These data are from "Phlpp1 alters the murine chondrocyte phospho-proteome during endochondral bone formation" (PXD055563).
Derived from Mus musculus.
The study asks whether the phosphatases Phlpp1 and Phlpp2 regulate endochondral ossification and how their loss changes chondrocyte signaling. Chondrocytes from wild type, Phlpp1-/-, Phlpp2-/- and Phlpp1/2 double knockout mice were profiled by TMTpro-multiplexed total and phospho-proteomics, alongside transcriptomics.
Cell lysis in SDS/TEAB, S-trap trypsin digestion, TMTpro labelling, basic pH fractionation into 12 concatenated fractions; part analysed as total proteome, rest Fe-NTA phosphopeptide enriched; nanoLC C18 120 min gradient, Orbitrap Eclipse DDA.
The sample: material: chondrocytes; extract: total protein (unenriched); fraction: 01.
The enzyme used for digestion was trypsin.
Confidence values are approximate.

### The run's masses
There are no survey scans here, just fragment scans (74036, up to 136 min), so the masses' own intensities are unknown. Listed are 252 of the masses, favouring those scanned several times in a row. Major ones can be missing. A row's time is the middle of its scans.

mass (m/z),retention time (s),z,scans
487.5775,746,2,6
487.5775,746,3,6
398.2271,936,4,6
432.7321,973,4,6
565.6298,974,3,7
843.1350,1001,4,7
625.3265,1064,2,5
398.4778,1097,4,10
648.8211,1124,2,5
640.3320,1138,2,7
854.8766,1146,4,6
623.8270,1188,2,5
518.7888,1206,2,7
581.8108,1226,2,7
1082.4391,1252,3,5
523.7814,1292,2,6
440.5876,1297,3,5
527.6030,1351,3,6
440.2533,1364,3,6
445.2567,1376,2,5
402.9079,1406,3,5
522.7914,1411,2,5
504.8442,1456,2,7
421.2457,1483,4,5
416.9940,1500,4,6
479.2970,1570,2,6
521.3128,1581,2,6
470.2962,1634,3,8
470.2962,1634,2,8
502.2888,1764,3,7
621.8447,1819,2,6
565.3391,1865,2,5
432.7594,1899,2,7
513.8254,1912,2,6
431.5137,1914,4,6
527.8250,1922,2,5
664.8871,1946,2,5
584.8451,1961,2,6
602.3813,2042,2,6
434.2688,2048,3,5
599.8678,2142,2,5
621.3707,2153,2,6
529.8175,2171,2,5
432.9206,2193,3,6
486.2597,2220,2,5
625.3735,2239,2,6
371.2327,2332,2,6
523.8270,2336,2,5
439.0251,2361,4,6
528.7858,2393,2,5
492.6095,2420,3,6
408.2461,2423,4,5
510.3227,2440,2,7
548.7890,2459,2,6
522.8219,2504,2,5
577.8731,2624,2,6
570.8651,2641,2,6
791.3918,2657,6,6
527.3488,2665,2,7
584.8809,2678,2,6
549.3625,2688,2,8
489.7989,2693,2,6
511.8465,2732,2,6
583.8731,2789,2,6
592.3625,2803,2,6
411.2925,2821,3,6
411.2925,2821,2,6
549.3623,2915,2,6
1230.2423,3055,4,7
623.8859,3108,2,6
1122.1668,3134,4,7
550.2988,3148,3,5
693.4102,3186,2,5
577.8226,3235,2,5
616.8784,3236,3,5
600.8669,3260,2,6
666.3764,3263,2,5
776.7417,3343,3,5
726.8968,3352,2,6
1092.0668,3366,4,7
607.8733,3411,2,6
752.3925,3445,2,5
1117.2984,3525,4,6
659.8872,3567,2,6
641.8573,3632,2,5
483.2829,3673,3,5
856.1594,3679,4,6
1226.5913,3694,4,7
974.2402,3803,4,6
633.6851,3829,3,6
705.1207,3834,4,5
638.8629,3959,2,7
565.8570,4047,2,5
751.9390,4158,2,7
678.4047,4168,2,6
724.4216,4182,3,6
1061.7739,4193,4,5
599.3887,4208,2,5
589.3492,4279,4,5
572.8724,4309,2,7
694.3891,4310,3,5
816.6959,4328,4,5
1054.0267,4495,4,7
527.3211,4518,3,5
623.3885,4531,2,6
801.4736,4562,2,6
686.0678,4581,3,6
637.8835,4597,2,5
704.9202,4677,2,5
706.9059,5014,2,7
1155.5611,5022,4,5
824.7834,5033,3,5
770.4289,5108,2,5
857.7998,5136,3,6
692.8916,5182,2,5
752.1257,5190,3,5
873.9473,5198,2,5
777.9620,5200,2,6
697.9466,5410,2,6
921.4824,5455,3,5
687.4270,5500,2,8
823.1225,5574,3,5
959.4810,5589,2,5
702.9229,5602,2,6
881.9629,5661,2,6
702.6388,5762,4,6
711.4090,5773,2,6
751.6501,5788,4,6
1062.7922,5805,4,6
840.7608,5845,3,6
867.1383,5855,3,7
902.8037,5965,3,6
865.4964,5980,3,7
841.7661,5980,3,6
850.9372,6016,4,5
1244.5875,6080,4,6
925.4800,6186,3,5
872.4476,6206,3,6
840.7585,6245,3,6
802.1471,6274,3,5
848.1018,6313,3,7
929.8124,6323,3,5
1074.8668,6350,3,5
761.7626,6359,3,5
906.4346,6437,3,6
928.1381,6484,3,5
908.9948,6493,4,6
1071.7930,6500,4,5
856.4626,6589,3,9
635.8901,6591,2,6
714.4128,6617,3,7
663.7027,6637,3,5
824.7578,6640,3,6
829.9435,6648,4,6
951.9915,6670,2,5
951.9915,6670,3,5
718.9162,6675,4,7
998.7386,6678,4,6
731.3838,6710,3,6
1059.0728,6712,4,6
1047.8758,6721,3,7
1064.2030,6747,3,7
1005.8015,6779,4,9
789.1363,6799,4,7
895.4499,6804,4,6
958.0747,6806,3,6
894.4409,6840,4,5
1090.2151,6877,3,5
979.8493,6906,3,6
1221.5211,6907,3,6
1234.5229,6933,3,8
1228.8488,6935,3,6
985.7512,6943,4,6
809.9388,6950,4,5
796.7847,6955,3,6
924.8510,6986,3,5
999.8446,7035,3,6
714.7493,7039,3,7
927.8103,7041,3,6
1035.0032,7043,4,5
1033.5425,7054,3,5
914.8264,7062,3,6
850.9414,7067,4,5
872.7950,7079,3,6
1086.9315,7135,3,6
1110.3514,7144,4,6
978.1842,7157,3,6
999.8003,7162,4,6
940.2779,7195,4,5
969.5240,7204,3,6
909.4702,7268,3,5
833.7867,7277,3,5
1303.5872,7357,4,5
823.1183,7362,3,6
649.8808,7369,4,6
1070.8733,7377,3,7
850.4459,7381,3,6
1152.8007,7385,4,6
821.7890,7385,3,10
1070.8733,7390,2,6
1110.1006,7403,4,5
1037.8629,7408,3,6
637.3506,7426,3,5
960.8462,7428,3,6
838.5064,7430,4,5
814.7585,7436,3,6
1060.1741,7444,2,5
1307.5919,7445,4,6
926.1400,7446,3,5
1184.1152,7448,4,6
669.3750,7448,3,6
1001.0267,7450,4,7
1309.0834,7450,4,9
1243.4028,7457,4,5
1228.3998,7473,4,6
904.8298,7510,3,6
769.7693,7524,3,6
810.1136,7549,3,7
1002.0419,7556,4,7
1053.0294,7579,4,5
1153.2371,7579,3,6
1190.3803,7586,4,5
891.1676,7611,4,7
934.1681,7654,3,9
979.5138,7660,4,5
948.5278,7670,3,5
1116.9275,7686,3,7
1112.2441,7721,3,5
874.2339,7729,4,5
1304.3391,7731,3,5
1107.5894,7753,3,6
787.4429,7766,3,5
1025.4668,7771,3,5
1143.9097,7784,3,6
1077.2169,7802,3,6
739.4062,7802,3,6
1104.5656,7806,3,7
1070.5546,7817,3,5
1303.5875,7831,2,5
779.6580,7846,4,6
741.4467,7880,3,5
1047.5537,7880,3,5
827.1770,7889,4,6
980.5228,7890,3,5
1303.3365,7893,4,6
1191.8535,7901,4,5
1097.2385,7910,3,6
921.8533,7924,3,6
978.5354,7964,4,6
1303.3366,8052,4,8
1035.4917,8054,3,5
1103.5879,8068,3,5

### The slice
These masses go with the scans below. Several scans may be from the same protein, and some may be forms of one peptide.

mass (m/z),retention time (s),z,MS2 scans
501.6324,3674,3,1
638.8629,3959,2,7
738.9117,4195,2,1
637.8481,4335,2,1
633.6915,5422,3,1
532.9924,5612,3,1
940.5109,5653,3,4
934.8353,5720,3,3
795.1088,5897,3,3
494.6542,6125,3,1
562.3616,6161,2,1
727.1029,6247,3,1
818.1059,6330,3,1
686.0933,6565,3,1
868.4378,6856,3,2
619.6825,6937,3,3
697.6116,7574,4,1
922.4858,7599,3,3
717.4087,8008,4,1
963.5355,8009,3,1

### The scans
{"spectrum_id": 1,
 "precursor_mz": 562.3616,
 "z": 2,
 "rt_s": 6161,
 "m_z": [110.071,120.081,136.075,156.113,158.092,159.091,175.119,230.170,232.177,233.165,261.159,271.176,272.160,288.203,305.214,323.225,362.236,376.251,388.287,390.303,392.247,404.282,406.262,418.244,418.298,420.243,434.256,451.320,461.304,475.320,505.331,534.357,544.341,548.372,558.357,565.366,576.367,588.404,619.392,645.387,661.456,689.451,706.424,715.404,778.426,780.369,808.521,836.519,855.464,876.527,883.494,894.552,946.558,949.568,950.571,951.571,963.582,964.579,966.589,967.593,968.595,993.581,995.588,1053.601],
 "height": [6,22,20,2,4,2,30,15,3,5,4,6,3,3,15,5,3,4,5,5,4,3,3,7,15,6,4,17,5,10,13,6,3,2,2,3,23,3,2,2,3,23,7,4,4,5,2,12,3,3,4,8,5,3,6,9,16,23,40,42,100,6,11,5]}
Best match: [TMTpro]-LSAIFLR
Probability correct: 98%
Not ruled out: none found
Annotation: y1 = 175.12, b4 = 689.45, b3 = 576.37, imm F = 120.08, tag ion = 305.21, b1 = 418.30, b2 = 505.33, b5 = 836.52, y6 = 706.42, y3-NH3 = 418.24, y2-NH3 = 271.18, a1 = 390.30, y1-NH3 = 158.09, int. SAI = 272.16, a4 = 661.46, y2 = 288.20, y5 = 619.39, a3 = 548.37, b3-H2O = 558.36, a5 = 808.52

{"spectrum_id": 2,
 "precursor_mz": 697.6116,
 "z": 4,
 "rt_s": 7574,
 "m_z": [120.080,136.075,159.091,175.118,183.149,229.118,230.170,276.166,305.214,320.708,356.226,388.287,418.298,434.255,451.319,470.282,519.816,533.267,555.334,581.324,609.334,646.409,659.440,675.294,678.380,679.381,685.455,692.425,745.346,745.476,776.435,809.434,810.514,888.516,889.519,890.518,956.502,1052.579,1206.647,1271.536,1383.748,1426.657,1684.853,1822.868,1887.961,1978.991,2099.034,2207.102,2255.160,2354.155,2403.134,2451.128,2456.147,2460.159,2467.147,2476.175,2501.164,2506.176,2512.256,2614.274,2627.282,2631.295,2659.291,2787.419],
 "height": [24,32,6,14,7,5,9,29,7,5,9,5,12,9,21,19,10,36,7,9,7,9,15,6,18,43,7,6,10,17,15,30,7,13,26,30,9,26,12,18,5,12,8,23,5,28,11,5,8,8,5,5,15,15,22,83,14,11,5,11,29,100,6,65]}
Best match: [TMTpro]-EFLDFFWDIAK[TMTpro]PDQETR with a sodium ion in place of a proton (+21.982 Da) (unlocalised)
Probability correct: 90%
Not ruled out: none found
Annotation: prec = 2787.42, y4 = 533.27, b4 = 809.43, y2 = 276.17, y13 = 1978.99, imm F = 120.08, y1 = 175.12, b8 = 1426.66, y6 = 745.35, b1 = 434.26, b2 = 581.32, b5 = 956.50, b13 = 2255.16, y11 = 1684.85, y16 = 2354.16, tag ion = 305.21, imm W = 159.09, y15 = 2207.10, b15 = 2512.26

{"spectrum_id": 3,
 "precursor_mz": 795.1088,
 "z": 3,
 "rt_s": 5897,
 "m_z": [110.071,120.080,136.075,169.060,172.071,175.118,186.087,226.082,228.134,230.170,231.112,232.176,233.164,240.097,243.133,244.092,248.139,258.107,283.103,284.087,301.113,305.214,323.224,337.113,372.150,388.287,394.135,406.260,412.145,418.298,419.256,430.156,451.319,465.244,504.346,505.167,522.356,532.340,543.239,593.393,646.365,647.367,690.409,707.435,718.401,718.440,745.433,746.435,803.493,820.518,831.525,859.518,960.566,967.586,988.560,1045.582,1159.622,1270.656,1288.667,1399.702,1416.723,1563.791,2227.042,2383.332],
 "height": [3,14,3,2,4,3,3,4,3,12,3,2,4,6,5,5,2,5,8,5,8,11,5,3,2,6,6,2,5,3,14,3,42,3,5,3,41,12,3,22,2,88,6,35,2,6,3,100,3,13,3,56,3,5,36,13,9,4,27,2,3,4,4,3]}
Best match: [TMTpro]-NIDVLEGNEQFINAAK[TMTpro]
Probability correct: 99%
Not ruled out: none found
Annotation: b4 = 746.44, b3 = 647.37, b5 = 859.52, y1 = 451.32, y2 = 522.36, b6 = 988.56, y4 = 707.44, b9 = 1288.67, y3 = 593.39, imm F = 120.08, b1 = 419.26, b7 = 1045.58, y5 = 820.52, b2 = 532.34, tag ion = 305.21, b8 = 1159.62, int. EGN = 301.11, int. EGN-H2O = 283.10, a4 = 718.44, y4-NH3 = 690.41, int. EQ-H2O = 240.10, int. LE = 243.13, y6 = 967.59, int. NE = 244.09, a2 = 504.35, int. EQ = 258.11, int. GN = 172.07, int. NE-H2O = 226.08, b11 = 1563.79, b9-H2O = 1270.66, int. EGNE = 430.16, a6 = 960.57, int. IN = 228.13, y5-NH3 = 803.49, int. NA = 186.09, b10 = 1416.72, a5 = 831.53, b10-NH3 = 1399.70, int. NEQ = 372.15

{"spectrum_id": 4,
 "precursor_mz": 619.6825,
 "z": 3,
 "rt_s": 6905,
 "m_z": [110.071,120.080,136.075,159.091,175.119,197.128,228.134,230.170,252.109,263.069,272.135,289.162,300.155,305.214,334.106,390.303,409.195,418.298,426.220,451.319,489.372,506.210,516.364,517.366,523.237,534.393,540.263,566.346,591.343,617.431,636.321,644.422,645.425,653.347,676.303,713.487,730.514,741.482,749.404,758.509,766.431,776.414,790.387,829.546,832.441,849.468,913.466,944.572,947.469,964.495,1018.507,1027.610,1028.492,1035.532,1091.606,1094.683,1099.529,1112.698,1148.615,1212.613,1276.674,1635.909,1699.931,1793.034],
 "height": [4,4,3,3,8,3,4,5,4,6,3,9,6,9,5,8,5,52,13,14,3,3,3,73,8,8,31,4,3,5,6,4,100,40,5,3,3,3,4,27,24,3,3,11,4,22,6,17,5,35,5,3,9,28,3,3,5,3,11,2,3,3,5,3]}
Best match: [TMTpro]-LVQLADM[Oxidation]LLNHNR
Probability correct: 99%
Not ruled out: none found
Annotation: b3 = 645.43, b2 = 517.37, b1 = 418.30, y5 = 653.35, y8-CH4SO = 964.50, y4 = 540.26, y9-CH4SO = 1035.53, b4 = 758.51, y6 = 766.43, y7-CH4SO = 849.47, b6 = 944.57, y3 = 426.22, b5 = 829.55, y10-CH4SO = 1148.62, y8 = 1028.49, y2 = 289.16, tag ion = 305.21, a1 = 390.30, y4-NH3 = 523.24, y1 = 175.12, int. LAD = 300.16, y7 = 913.47, y5-NH3 = 636.32, int. DM[Oxidation] = 263.07, y3-NH3 = 409.20, y9 = 1099.53, a3 = 617.43, int. ADM[Oxidation] = 334.11, imm H = 110.07, int. NH = 252.11, y6-NH3 = 749.40, int. VQ = 228.13, y2-NH3 = 272.14, b7 = 1091.61, b7-CH4SO = 1027.61, y11-CH4SO = 1276.67, a2 = 489.37, a4 = 730.51, b4-NH3 = 741.48, y10 = 1212.61

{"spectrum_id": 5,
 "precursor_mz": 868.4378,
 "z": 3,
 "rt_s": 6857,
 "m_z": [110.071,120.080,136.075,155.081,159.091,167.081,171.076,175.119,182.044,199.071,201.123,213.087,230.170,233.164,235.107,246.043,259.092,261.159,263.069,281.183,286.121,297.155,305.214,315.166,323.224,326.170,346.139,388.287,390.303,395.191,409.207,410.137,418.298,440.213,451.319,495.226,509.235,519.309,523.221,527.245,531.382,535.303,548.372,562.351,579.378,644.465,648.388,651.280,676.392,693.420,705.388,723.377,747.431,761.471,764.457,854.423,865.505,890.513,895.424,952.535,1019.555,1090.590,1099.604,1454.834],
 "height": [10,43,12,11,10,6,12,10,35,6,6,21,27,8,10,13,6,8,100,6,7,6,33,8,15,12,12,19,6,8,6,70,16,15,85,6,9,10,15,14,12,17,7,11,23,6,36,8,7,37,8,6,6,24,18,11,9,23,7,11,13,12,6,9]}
Best match: DM[Oxidation]FLQPDLNSLVDFSTANQK[TMTpro]
Probability correct: 99%
Not ruled out: none found
Annotation: b2 = 263.07, y1 = 451.32, b3 = 410.14, imm F = 120.08, y3 = 693.42, tag ion = 305.21, y2 = 579.38, int. PD = 213.09, y4 = 764.46, int. PDLN = 440.21, b4 = 523.22, int. PDLNS = 527.25, int. PDL = 326.17, b3-CH4SO = 346.14, y6 = 952.54, y2-NH3 = 562.35, int. FS = 235.11, y5 = 865.51, int. LNS = 315.17, b5 = 651.28, y10-NH3^2 = 705.39, int. FL-CO = 233.16, int. FL = 261.16, y3-NH3 = 676.39, b2-CH4SO = 199.07, y4-NH3 = 747.43, a4 = 495.23, int. LNS-H2O = 297.16, y7 = 1099.60, int. SL = 201.12

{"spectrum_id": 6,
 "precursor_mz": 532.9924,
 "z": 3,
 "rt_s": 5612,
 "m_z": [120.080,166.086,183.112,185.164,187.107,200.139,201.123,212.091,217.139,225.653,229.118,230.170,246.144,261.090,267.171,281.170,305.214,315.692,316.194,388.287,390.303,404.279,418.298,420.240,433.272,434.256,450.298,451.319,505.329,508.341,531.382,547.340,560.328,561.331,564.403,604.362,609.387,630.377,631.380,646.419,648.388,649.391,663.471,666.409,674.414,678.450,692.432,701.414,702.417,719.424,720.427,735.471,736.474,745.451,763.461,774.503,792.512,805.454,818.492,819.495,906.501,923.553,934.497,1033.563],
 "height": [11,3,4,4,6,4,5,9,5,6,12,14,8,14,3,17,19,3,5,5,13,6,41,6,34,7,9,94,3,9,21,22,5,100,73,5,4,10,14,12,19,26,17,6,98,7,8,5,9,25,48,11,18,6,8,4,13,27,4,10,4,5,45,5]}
Best match: [TMTpro]-QQLMEVLK[TMTpro]
Probability correct: 99%
Not ruled out: none found
Annotation: b2 = 561.33, b3 = 674.41, y1 = 451.32, y2 = 564.40, b5 = 934.50, b1 = 433.27, b4 = 805.45, tag ion = 305.21, y3 = 663.47, int. ME = 261.09, y4 = 792.51, int. EV = 229.12, a3 = 646.42, b6 = 1033.56, int. EV-CO = 201.12, y5 = 923.55, a5 = 906.50, y4-H2O = 774.50

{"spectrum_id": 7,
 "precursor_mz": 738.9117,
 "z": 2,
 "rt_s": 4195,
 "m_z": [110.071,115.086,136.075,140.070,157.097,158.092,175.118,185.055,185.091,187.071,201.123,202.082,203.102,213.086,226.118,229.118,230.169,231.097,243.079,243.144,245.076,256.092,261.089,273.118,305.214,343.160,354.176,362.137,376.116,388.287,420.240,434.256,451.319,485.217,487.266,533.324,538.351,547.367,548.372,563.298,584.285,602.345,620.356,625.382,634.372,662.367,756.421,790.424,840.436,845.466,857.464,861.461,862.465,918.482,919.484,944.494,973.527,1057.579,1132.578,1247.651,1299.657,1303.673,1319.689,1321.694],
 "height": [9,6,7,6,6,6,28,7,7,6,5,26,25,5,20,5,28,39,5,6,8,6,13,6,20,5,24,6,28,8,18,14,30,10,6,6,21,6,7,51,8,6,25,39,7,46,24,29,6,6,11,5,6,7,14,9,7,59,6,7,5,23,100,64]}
Best match: [TMTpro]-DLSPQQMVVR
Probability correct: 99%
Not ruled out: none found
Annotation: y9 = 1057.58, y1 = 175.12, b3 = 620.36, tag ion = 305.21, b1 = 420.24, y7 = 857.46, y8 = 944.49, b6 = 973.53, b5 = 845.47, b2 = 533.32, b3-H2O = 602.35, y4-NH3 = 487.27, y1-NH3 = 158.09, y7-NH3 = 840.44

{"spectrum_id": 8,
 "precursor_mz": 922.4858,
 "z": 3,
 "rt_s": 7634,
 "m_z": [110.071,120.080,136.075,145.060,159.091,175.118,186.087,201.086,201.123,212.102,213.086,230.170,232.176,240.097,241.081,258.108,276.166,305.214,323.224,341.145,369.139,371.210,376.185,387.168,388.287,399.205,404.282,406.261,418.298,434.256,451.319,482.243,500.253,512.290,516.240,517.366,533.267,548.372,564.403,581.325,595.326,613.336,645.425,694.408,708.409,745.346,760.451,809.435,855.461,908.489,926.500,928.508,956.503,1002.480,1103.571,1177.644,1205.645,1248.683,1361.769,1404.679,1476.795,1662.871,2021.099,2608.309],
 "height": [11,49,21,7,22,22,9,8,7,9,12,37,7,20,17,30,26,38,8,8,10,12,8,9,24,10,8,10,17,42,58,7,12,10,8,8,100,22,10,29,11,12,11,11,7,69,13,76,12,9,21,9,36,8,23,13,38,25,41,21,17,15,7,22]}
Relative to scan 2, the neutral mass is about 21.98 Da lighter. Recurring here: scan 2's b1, b2, b4, b5, y1, y2, y4 and y6. Moved by the same mass: that scan's b8 to 1404.68, y11 to 1662.87.
Best match: [TMTpro]-EFLDFFWDIAK[TMTpro]PDQETR
Probability correct: 99%
Not ruled out: none found
Annotation: y4 = 533.27, b4 = 809.44, y6 = 745.35, imm F = 120.08, b1 = 434.26, y9 = 1361.77, tag ion = 305.21, b5 = 956.50, int. QE = 258.11, b2 = 581.33, y2 = 276.17, y8 = 1248.68, b6 = 1103.57, y1 = 175.12, imm W = 159.09, b8 = 1404.68, int. QE-H2O = 240.10, y10 = 1476.80, y11 = 1662.87, y7 = 1177.64, int. PD = 213.09, b3 = 694.41, a1 = 406.26, a5 = 928.51, y4-NH3 = 516.24, int. PDQ = 341.15, int. FLD = 376.19, b11 = 2021.10

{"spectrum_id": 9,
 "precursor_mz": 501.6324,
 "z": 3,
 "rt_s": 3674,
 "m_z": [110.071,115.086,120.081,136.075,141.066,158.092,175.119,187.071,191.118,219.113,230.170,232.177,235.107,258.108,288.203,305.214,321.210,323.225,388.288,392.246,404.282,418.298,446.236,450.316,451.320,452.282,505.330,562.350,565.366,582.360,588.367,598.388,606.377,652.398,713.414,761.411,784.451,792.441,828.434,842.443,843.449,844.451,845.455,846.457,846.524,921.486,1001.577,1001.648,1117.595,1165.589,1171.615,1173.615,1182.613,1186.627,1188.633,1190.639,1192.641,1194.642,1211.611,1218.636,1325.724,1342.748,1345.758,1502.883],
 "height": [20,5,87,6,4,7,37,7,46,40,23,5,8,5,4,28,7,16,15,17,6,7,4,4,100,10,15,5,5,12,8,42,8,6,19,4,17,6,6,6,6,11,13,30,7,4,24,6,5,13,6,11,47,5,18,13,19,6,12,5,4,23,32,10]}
Best match: [TMTpro]-FLSEK[TMTpro]DR
Probability correct: 85%
Not ruled out: none found
Annotation: imm F = 120.08, y1 = 175.12, tag ion = 305.21, b1 = 452.28, prec = 1502.88, y1-NH3 = 158.09, b3 = 652.40, b2 = 565.37, y5-NH3 = 921.49

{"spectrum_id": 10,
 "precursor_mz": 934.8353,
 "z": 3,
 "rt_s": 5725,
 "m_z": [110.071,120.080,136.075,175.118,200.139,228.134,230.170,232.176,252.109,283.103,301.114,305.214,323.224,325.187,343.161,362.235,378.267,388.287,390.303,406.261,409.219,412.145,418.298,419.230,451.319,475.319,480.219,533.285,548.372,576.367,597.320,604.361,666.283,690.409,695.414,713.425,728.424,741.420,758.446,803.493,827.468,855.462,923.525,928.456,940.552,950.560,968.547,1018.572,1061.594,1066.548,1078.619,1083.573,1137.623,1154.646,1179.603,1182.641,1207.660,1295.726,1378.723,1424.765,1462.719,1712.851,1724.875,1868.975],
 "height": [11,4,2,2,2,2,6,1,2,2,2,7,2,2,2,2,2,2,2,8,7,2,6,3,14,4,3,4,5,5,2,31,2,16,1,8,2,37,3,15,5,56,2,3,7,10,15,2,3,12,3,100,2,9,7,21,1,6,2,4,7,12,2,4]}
Best match: [TMTpro]-LGEHNIDVLEGNEQFIN[Ammonia-loss]AAK[TMTpro]
Probability correct: 45%
Not ruled out: none found
Annotation: b7 = 1083.57, b5 = 855.46, b4 = 741.42, b3 = 604.36, b8 = 1182.64, y4 = 690.41, b6 = 968.55, y5 = 803.49, y1 = 451.32, b7-NH3 = 1066.55, imm H = 110.07, y6 = 950.56, a8 = 1154.65, a4 = 713.43, a6 = 940.55, tag ion = 305.21, b1 = 418.30, b9 = 1295.73, a3 = 576.37, a5 = 827.47, imm F = 120.08, b2 = 475.32, b7-H2O^2 = 533.29, b10 = 1424.77, int. HNID = 480.22, y7-NH3 = 1061.59, y7 = 1078.62, b5-H2O^2 = 419.23, int. EGN-H2O = 283.10, y10 = 1378.72, a1 = 390.30, int. NID = 343.16, int. HN = 252.11, int. NI-CO = 200.14, int. NI = 228.13, b13 = 1724.88, int. EGN = 301.11, y8 = 1207.66

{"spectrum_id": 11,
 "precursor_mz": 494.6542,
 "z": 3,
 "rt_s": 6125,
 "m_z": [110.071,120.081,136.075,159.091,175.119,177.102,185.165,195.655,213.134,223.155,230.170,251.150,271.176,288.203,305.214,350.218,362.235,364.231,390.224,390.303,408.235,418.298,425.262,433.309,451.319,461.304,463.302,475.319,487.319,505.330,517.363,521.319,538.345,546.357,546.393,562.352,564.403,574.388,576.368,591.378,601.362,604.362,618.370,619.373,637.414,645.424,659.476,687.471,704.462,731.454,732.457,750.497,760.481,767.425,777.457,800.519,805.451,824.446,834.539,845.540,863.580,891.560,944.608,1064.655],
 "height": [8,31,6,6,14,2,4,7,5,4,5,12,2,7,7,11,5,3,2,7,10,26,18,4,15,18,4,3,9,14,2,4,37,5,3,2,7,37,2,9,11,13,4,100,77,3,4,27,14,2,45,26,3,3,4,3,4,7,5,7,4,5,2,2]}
Best match: [TMTpro]-ISNLIVLHLR
Probability correct: 99%
Not ruled out: none found
Annotation: b3 = 619.37, y5 = 637.41, b4 = 732.46, y4 = 538.35, b1 = 418.30, y6 = 750.50, y3 = 425.26, a4 = 704.46, b2 = 505.33, y1 = 175.12, int. LH = 251.15, b3-H2O = 601.36, int. VLH = 350.22, y3-NH3 = 408.24, a3 = 591.38, b2-H2O = 487.32, imm H = 110.07, b5 = 845.54, tag ion = 305.21, y2 = 288.20, a1 = 390.30, y3^2 = 213.13, y4-NH3 = 521.32, int. IVLH = 463.30, int. LH-CO = 223.16, y7 = 863.58, int. LHL = 364.23, y2-NH3 = 271.18, y9 = 1064.66, b6 = 944.61

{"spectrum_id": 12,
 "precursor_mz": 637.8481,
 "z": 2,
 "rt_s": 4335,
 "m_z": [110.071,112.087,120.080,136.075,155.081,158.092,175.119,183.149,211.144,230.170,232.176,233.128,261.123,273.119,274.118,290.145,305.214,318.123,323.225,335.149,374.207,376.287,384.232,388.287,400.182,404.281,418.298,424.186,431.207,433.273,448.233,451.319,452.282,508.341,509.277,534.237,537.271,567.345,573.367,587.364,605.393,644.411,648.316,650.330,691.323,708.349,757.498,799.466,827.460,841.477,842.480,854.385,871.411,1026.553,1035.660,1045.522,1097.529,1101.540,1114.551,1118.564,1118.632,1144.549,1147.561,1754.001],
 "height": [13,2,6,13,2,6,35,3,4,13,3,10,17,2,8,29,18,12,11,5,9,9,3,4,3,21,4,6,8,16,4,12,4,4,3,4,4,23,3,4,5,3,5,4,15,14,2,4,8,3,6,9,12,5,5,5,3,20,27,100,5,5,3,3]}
Best match: [TMTpro]-VYPYLC[Carbamidomethyl]R
Probability correct: 99%
Not ruled out: none found
Annotation: y1 = 175.12, b2 = 567.35, b1 = 404.28, tag ion = 305.21, y5-NH3 = 691.32, y5 = 708.35, imm Y = 136.08, y6 = 871.41, y2-NH3 = 318.12, int. PYL = 374.21, a1 = 376.29, y6-NH3 = 854.39, b4 = 827.46, y3-NH3 = 431.21, int. YPY = 424.19, y1-NH3 = 158.09, y2 = 335.15, a4 = 799.47, int. PYLC[Carbamidomethyl] = 534.24, int. YPYL = 537.27, y3 = 448.23, imm R-NH3 = 112.09

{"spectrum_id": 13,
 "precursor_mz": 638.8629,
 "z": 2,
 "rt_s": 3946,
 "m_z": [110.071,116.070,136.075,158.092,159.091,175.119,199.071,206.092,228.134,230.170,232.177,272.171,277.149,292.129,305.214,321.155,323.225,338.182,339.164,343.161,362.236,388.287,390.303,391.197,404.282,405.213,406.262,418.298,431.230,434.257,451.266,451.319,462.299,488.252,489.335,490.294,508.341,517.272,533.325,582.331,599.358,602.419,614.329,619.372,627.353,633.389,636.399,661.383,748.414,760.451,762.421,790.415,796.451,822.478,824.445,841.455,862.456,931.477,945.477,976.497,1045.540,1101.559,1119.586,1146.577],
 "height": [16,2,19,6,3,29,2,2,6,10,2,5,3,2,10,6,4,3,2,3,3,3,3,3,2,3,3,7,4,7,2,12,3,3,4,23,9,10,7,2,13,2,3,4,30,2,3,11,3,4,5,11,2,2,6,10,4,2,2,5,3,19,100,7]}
Best match: [TMTpro]-EVQYLYR selected as M+2
Probability correct: 99%
Not ruled out: none found
Annotation: y1 = 175.12, imm Y = 136.08, b3 = 661.38, tag ion = 305.21, y6 = 841.46, b1 = 434.26, b2 = 533.33, b4 = 824.45, y2-NH3 = 321.16, y1-NH3 = 158.09, a1 = 406.26, int. VQY = 391.20, y2 = 338.18, y4 = 614.33, int. QYL = 405.21, a4 = 796.45, y3 = 451.27, a3 = 633.39

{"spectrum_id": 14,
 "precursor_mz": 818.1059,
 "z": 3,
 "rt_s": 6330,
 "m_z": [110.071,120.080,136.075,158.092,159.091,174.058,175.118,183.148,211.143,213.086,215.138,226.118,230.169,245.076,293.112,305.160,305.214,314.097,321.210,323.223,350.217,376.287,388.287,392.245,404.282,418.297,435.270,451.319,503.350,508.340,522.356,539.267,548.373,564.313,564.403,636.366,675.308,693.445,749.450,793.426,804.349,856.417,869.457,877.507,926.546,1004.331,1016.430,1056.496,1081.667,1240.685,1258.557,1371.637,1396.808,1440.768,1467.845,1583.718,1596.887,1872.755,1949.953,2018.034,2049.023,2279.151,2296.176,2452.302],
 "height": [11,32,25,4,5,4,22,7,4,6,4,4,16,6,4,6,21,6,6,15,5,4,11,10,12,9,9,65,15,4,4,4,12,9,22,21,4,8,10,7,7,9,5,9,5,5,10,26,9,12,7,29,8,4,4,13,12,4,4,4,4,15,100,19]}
Best match: [TMTpro]-VVPIRPDLSDAEYEELFR
Probability correct: 99%
Not ruled out: none found
Annotation: imm F = 120.08, y11 = 1371.64, y8 = 1056.50, imm Y = 136.08, y1 = 175.12, tag ion = 305.21, prec = 2452.30, b2 = 503.35, y13 = 1583.72, b12 = 1596.89, b1 = 404.28, b7 = 1081.67, y4 = 564.31, y6 = 856.42, y3 = 435.27, b10 = 1396.81, y10 = 1258.56, y2-NH3 = 305.16, y17 = 2049.02, y16 = 1949.95, b11 = 1467.85, y1-NH3 = 158.09, a1 = 376.29, b15 = 2018.03
Likely also present: [TMTpro]-SPFLQVFNNSPDESSYYR (3+), giving b3 = 636.37, y5 = 675.31, b4 = 749.45, y6 = 804.35, b5 = 877.51, y8 = 1016.43

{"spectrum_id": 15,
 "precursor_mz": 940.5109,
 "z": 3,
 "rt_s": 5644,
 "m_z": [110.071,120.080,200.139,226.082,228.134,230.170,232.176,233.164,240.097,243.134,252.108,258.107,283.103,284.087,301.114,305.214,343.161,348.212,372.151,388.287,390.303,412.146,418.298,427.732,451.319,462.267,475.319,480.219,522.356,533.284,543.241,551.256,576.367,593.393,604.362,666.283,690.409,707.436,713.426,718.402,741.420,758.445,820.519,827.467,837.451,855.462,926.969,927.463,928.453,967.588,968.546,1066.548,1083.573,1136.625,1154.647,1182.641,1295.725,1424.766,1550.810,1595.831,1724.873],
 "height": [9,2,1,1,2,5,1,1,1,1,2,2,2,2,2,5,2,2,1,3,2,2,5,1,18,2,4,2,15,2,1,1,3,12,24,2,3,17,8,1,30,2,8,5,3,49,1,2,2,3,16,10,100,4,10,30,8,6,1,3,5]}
Relative to scan 3, the neutral mass is about 436.21 Da heavier. Recurring here: that scan's y1, y2, y3, y4, y5 and y6. Moved by the same mass: that scan's b1 to 855.46 (b5 here), b2 to 968.55 (b6 here), b3 to 1083.57 (b7 here), b4 to 1182.64 (b8 here), b5 to 1295.73 (b9 here).
Best match: [TMTpro]-LGEHNIDVLEGNEQFINAAK[TMTpro]
Probability correct: 99%
Not ruled out: none found
Annotation: b7 = 1083.57, b5 = 855.46, b4 = 741.42, b8 = 1182.64, b3 = 604.36, y1 = 451.32, y4 = 707.44, b6 = 968.55, y2 = 522.36, y3 = 593.39, b7-NH3 = 1066.55, a8 = 1154.65, imm H = 110.07, a4 = 713.43, y5 = 820.52, b9 = 1295.73, b10 = 1424.77, b1 = 418.30, a5 = 827.47, b13 = 1724.87, tag ion = 305.21, b2 = 475.32, a3 = 576.37, y6 = 967.59, b5-H2O = 837.45, b12 = 1595.83, y4-NH3 = 690.41, b7-H2O^2 = 533.28, int. NI = 228.13, int. NID = 343.16, int. HNID = 480.22, b14^2 13C = 927.46, imm F = 120.08, int. EGN-H2O = 283.10, int. EQ = 258.11, a1 = 390.30, int. EGN = 301.11, int. HN = 252.11, int. EQ-H2O = 240.10, int. NEQ = 372.15, int. NI-CO = 200.14, b14^2 = 926.97, int. LE = 243.13

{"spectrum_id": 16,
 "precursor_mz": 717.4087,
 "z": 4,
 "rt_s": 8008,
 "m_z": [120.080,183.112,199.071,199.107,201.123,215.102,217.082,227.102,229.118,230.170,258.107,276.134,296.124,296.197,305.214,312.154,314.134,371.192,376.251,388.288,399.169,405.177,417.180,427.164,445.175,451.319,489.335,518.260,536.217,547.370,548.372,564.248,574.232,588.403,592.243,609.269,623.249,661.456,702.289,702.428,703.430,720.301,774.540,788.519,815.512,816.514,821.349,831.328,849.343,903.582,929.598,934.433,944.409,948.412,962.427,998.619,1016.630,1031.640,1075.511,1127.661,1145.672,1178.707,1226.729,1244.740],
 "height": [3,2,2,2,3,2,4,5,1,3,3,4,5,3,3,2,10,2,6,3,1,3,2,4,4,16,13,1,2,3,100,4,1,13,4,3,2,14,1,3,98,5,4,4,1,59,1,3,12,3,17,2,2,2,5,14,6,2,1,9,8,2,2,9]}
Best match: [TMTpro]-ALVDILSEVPESMFQEILPK[TMTpro]
Probability correct: 99%
Not ruled out: none found
Annotation: y2 = 548.37, b4 = 703.43, b5 = 816.51, b6 = 929.60, y1 = 451.32, y3 = 661.46, b7-H2O = 998.62, b3 = 588.40, b2 = 489.34, int. PES = 314.13, b9 = 1244.74, b8-H2O = 1127.66, b8 = 1145.67, b1 = 376.25, b7 = 1016.63, int. PESMFQ = 720.30, int. PE = 227.10, int. PES-H2O = 296.12, int. PESMF = 592.24, int. PESM = 445.18, int. FQ = 276.13, a5 = 788.52, int. SE = 217.08, y4 = 774.54, int. FQE = 405.18, tag ion = 305.21, int. QE = 258.11, imm F = 120.08, int. LS = 201.12, y5 = 903.58, int. LS-H2O = 183.11, int. VD = 215.10, int. SE-H2O = 199.07, int. PE-CO = 199.11, int. QEI = 371.19, y6 = 1031.64, y7 = 1178.71, int. MFQE = 536.22, b9-H2O = 1226.73, int. FQEI = 518.26, int. DI = 229.12

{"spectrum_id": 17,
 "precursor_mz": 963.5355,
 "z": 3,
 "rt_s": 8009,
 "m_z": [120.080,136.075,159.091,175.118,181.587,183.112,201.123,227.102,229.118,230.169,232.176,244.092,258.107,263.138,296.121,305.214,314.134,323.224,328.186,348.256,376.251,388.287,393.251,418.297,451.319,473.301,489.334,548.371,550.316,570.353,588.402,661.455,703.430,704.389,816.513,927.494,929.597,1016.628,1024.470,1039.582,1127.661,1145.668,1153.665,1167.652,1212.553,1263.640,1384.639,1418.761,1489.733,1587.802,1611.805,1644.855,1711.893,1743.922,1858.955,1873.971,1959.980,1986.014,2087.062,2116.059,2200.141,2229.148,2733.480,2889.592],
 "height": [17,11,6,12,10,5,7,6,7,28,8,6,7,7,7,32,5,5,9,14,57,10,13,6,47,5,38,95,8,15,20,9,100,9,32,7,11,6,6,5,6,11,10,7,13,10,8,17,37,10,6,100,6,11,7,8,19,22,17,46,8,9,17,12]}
Against scan 16, the neutral mass is about 21.98 Da heavier. Shared peaks include scan 16's b4, b5, b6, b7, b8, y1, y2 and y3.
Best match: [TMTpro]-ALVDILSEVPESMFQEILPK[TMTpro], carrying a sodium ion in place of a proton (+21.982 Da) at an undetermined site
Probability correct: 90%
Not ruled out: none found
Annotation: b4 = 703.43, y11 = 1644.86, y2 = 548.37, b1 = 376.25, y1 = 451.32, b2 = 489.33, b5 = 816.51, tag ion = 305.21, b3 = 588.40, y9 = 1418.76, imm F = 120.08, a1 = 348.26, b6 = 929.60, y12 = 1743.92, b8 = 1145.67, y3 = 661.46, int. LVD = 328.19, int. DI = 229.12, int. PES-H2O = 296.12, int. LS = 201.12, b7 = 1016.63, b8-H2O = 1127.66, int. PE = 227.10, int. PES = 314.13, int. LS-H2O = 183.11

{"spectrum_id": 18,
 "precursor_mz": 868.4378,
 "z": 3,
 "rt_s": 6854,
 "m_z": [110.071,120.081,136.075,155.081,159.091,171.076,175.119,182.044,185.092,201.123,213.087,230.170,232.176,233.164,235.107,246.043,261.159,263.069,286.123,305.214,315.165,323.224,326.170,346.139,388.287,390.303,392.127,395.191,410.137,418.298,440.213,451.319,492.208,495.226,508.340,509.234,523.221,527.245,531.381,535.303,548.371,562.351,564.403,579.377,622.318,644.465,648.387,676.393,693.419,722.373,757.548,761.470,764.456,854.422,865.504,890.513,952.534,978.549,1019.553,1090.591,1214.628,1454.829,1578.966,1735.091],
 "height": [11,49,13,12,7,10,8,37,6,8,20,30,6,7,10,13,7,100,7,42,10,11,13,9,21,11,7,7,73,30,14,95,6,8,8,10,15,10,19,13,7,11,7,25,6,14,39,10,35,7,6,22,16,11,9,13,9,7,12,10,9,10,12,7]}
The same precursor as scan 5 and at about the same time. Shared peaks include that scan's b3, b4, y1, y2, y3, y4, y5 and y6.
Best match: DM[Oxidation]FLQPDLNSLVDFSTANQK[TMTpro]
Probability correct: 99%
Not ruled out: none found
Annotation: b2 = 263.07, y1 = 451.32, b3 = 410.14, imm F = 120.08, tag ion = 305.21, y3 = 693.42, y2 = 579.38, int. PD = 213.09, y4 = 764.46, b4 = 523.22, int. PDLN = 440.21, int. PDL = 326.17, y2-NH3 = 562.35, y3-NH3 = 676.39, int. LNS = 315.17, int. PDLNS = 527.25, int. FS = 235.11, y5 = 865.50, y6 = 952.53, y8 = 1214.63, b3-CH4SO = 346.14, a4 = 495.23, int. SL = 201.12, int. FL = 261.16, int. FL-CO = 233.16, b3-H2O = 392.13, int. PD-CO = 185.09

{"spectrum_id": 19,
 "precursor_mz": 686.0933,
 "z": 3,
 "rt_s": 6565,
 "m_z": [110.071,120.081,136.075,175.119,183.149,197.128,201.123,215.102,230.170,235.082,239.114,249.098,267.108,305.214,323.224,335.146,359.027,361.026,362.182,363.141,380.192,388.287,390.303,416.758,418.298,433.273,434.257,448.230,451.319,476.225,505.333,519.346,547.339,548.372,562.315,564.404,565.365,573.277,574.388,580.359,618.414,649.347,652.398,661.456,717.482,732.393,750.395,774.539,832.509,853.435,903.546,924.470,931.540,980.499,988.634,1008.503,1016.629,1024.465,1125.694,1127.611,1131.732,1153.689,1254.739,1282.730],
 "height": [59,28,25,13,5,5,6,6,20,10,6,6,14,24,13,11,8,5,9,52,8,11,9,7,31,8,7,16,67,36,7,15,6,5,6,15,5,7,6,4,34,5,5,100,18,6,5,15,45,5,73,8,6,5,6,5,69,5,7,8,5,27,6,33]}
Best match: [TMTpro]-ITVVDALHEIPLK[TMTpro]
Probability correct: 99%
Not ruled out: none found
Annotation: y3 = 661.46, b6 = 903.55, b7 = 1016.63, y1 = 451.32, imm H = 110.07, b5 = 832.51, b3 = 618.41, b9 = 1282.73, b1 = 418.30, b8 = 1153.69, tag ion = 305.21, b4 = 717.48, y2 = 564.40, b2 = 519.35, y4 = 774.54, int. HE = 267.11, a1 = 390.30, int. LHE-H2O = 362.18, int. LHE = 380.19, a8 = 1125.69, int. HE-CO = 239.11, a7 = 988.63, int. HE-H2O = 249.10, int. VD = 215.10, a9 = 1254.74, int. TV = 201.12

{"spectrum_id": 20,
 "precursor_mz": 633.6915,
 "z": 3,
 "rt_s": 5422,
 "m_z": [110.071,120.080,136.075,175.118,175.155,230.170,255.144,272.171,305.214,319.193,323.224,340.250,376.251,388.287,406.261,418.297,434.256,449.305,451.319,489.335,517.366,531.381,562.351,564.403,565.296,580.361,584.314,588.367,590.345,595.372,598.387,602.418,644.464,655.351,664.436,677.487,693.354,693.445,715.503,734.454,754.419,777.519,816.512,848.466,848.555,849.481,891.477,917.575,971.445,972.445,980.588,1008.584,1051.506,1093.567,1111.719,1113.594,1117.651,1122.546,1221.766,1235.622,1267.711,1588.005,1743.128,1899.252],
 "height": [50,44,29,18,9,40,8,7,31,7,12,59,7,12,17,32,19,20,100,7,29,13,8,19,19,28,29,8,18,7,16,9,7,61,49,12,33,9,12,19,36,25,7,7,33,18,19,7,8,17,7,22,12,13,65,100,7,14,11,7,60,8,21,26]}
Best match: [TMTpro]-LVFLAC[Carbamidomethyl]HVAPTNPR
Probability correct: 99%
Not ruled out: none found
Annotation: y6 = 655.35, imm H = 110.07, b3 = 664.44, imm F = 120.08, y7 = 754.42, b5 = 848.56, b1 = 418.30, tag ion = 305.21, y5 = 584.31, b2 = 517.37, b4 = 777.52, b6 = 1008.58, y8 = 891.48, y1 = 175.12, y10 = 1122.55, y9 = 1051.51, y2-NH3 = 255.14, a6 = 980.59, y2 = 272.17, y11 = 1235.62

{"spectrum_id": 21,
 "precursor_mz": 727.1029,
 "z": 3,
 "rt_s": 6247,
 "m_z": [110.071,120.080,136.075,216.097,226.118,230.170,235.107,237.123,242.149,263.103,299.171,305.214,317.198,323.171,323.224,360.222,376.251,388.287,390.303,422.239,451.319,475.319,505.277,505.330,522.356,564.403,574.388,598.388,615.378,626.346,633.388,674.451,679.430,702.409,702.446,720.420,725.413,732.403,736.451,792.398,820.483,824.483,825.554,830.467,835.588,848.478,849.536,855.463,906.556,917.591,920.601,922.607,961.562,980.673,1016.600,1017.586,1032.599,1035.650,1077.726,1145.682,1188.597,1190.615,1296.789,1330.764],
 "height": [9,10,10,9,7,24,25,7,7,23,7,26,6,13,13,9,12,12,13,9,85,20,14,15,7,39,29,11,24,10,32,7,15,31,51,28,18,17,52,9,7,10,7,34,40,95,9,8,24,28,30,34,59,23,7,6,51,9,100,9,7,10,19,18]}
Best match: [TMTpro]-LSQSQLALQGLGDLK[TMTpro]
Probability correct: 99%
Not ruled out: none found
Annotation: b5 = 848.48, y1 = 451.32, b6 = 961.56, y4 = 736.45, b7 = 1032.60, y2 = 564.40, b5-H2O = 830.47, b3 = 633.39, b4-H2O = 702.41, b4 = 720.42, tag ion = 305.21, y6 = 906.56, b3-H2O = 615.38, b10 = 1330.76, b2 = 505.33, y3 = 679.43, a1 = 390.30, y5 = 849.54, b8 = 1145.68, int. SQ = 216.10, int. QL = 242.15, int. LQG = 299.17, a5 = 820.48, y7-H2O = 1016.60, y7-NH3 = 1017.59

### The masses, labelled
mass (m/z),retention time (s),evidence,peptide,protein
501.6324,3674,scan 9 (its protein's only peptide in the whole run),[TMTpro]-FLSEK[TMTpro]DR,Uxs1 (rests on one peptide)
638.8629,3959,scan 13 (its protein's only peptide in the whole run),[TMTpro]-EVQYLYR selected as M+2,Ddx10 (rests on one peptide)
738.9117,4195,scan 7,[TMTpro]-DLSPQQMVVR,Hars2
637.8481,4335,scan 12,[TMTpro]-VYPYLC[Carbamidomethyl]R,Mcm6
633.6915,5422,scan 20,[TMTpro]-LVFLAC[Carbamidomethyl]HVAPTNPR,Mcm6
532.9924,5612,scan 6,[TMTpro]-QQLMEVLK[TMTpro],Mybbp1a
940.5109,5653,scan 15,[TMTpro]-LGEHNIDVLEGNEQFINAAK[TMTpro],"Trypsin (P00761) of Sus scrofa, a contaminant"
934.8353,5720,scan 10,[TMTpro]-LGEHNIDVLEGNEQFIN[Ammonia-loss]AAK[TMTpro] (only a guess),"Trypsin (P00761) of Sus scrofa, a contaminant, if the peptide is right"
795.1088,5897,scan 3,[TMTpro]-NIDVLEGNEQFINAAK[TMTpro],"Trypsin (P00761) of Sus scrofa, a contaminant"
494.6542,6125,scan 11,[TMTpro]-ISNLIVLHLR,Mcm6
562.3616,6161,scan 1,[TMTpro]-LSAIFLR,Pbrm1
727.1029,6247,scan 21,[TMTpro]-LSQSQLALQGLGDLK[TMTpro],Hars2
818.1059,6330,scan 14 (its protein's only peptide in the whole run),[TMTpro]-VVPIRPDLSDAEYEELFR,Ggh (or a close relative) (rests on one peptide)
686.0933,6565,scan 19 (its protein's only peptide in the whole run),[TMTpro]-ITVVDALHEIPLK[TMTpro],Igfbp7 (rests on one peptide)
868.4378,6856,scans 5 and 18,DM[Oxidation]FLQPDLNSLVDFSTANQK[TMTpro],Mybbp1a
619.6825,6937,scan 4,[TMTpro]-LVQLADM[Oxidation]LLNHNR,Mybbp1a
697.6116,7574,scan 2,"[TMTpro]-EFLDFFWDIAK[TMTpro]PDQETR plus a sodium ion in place of a proton (+21.982 Da), site not determined",Mybbp1a
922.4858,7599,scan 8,[TMTpro]-EFLDFFWDIAK[TMTpro]PDQETR,Mybbp1a
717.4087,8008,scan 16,[TMTpro]-ALVDILSEVPESMFQEILPK[TMTpro],Mybbp1a
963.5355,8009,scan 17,"[TMTpro]-ALVDILSEVPESMFQEILPK[TMTpro], carrying a sodium ion in place of a proton (+21.982 Da) at an undetermined site",Mybbp1a

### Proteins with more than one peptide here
- Scans 2, 4, 5, 6, 8, 16, 17 and 18: 5 peptides of Myb-binding protein 1A (Mybbp1a, Q7TPV4). These scans cover residues 32-48, 178-197, 410-429, 543-555 and 757-764 of its 1344 residues.
- Scans 3 and 15: 2 peptides of Trypsin (P00761, Sus scrofa), a common contaminant. These scans cover residues 58-77 of its 231 residues. Scan 10 may belong here too.
- Scans 7 and 21: 2 peptides of Histidine--tRNA ligase, mitochondrial (Hars2, Q99KK9). These scans cover residues 64-73 and 289-303 of its 505 residues.
- Scans 11, 12 and 20: 3 peptides of DNA replication licensing factor MCM6 (Mcm6, P97311). These scans cover residues 86-92, 296-309 and 723-732 of its 821 residues.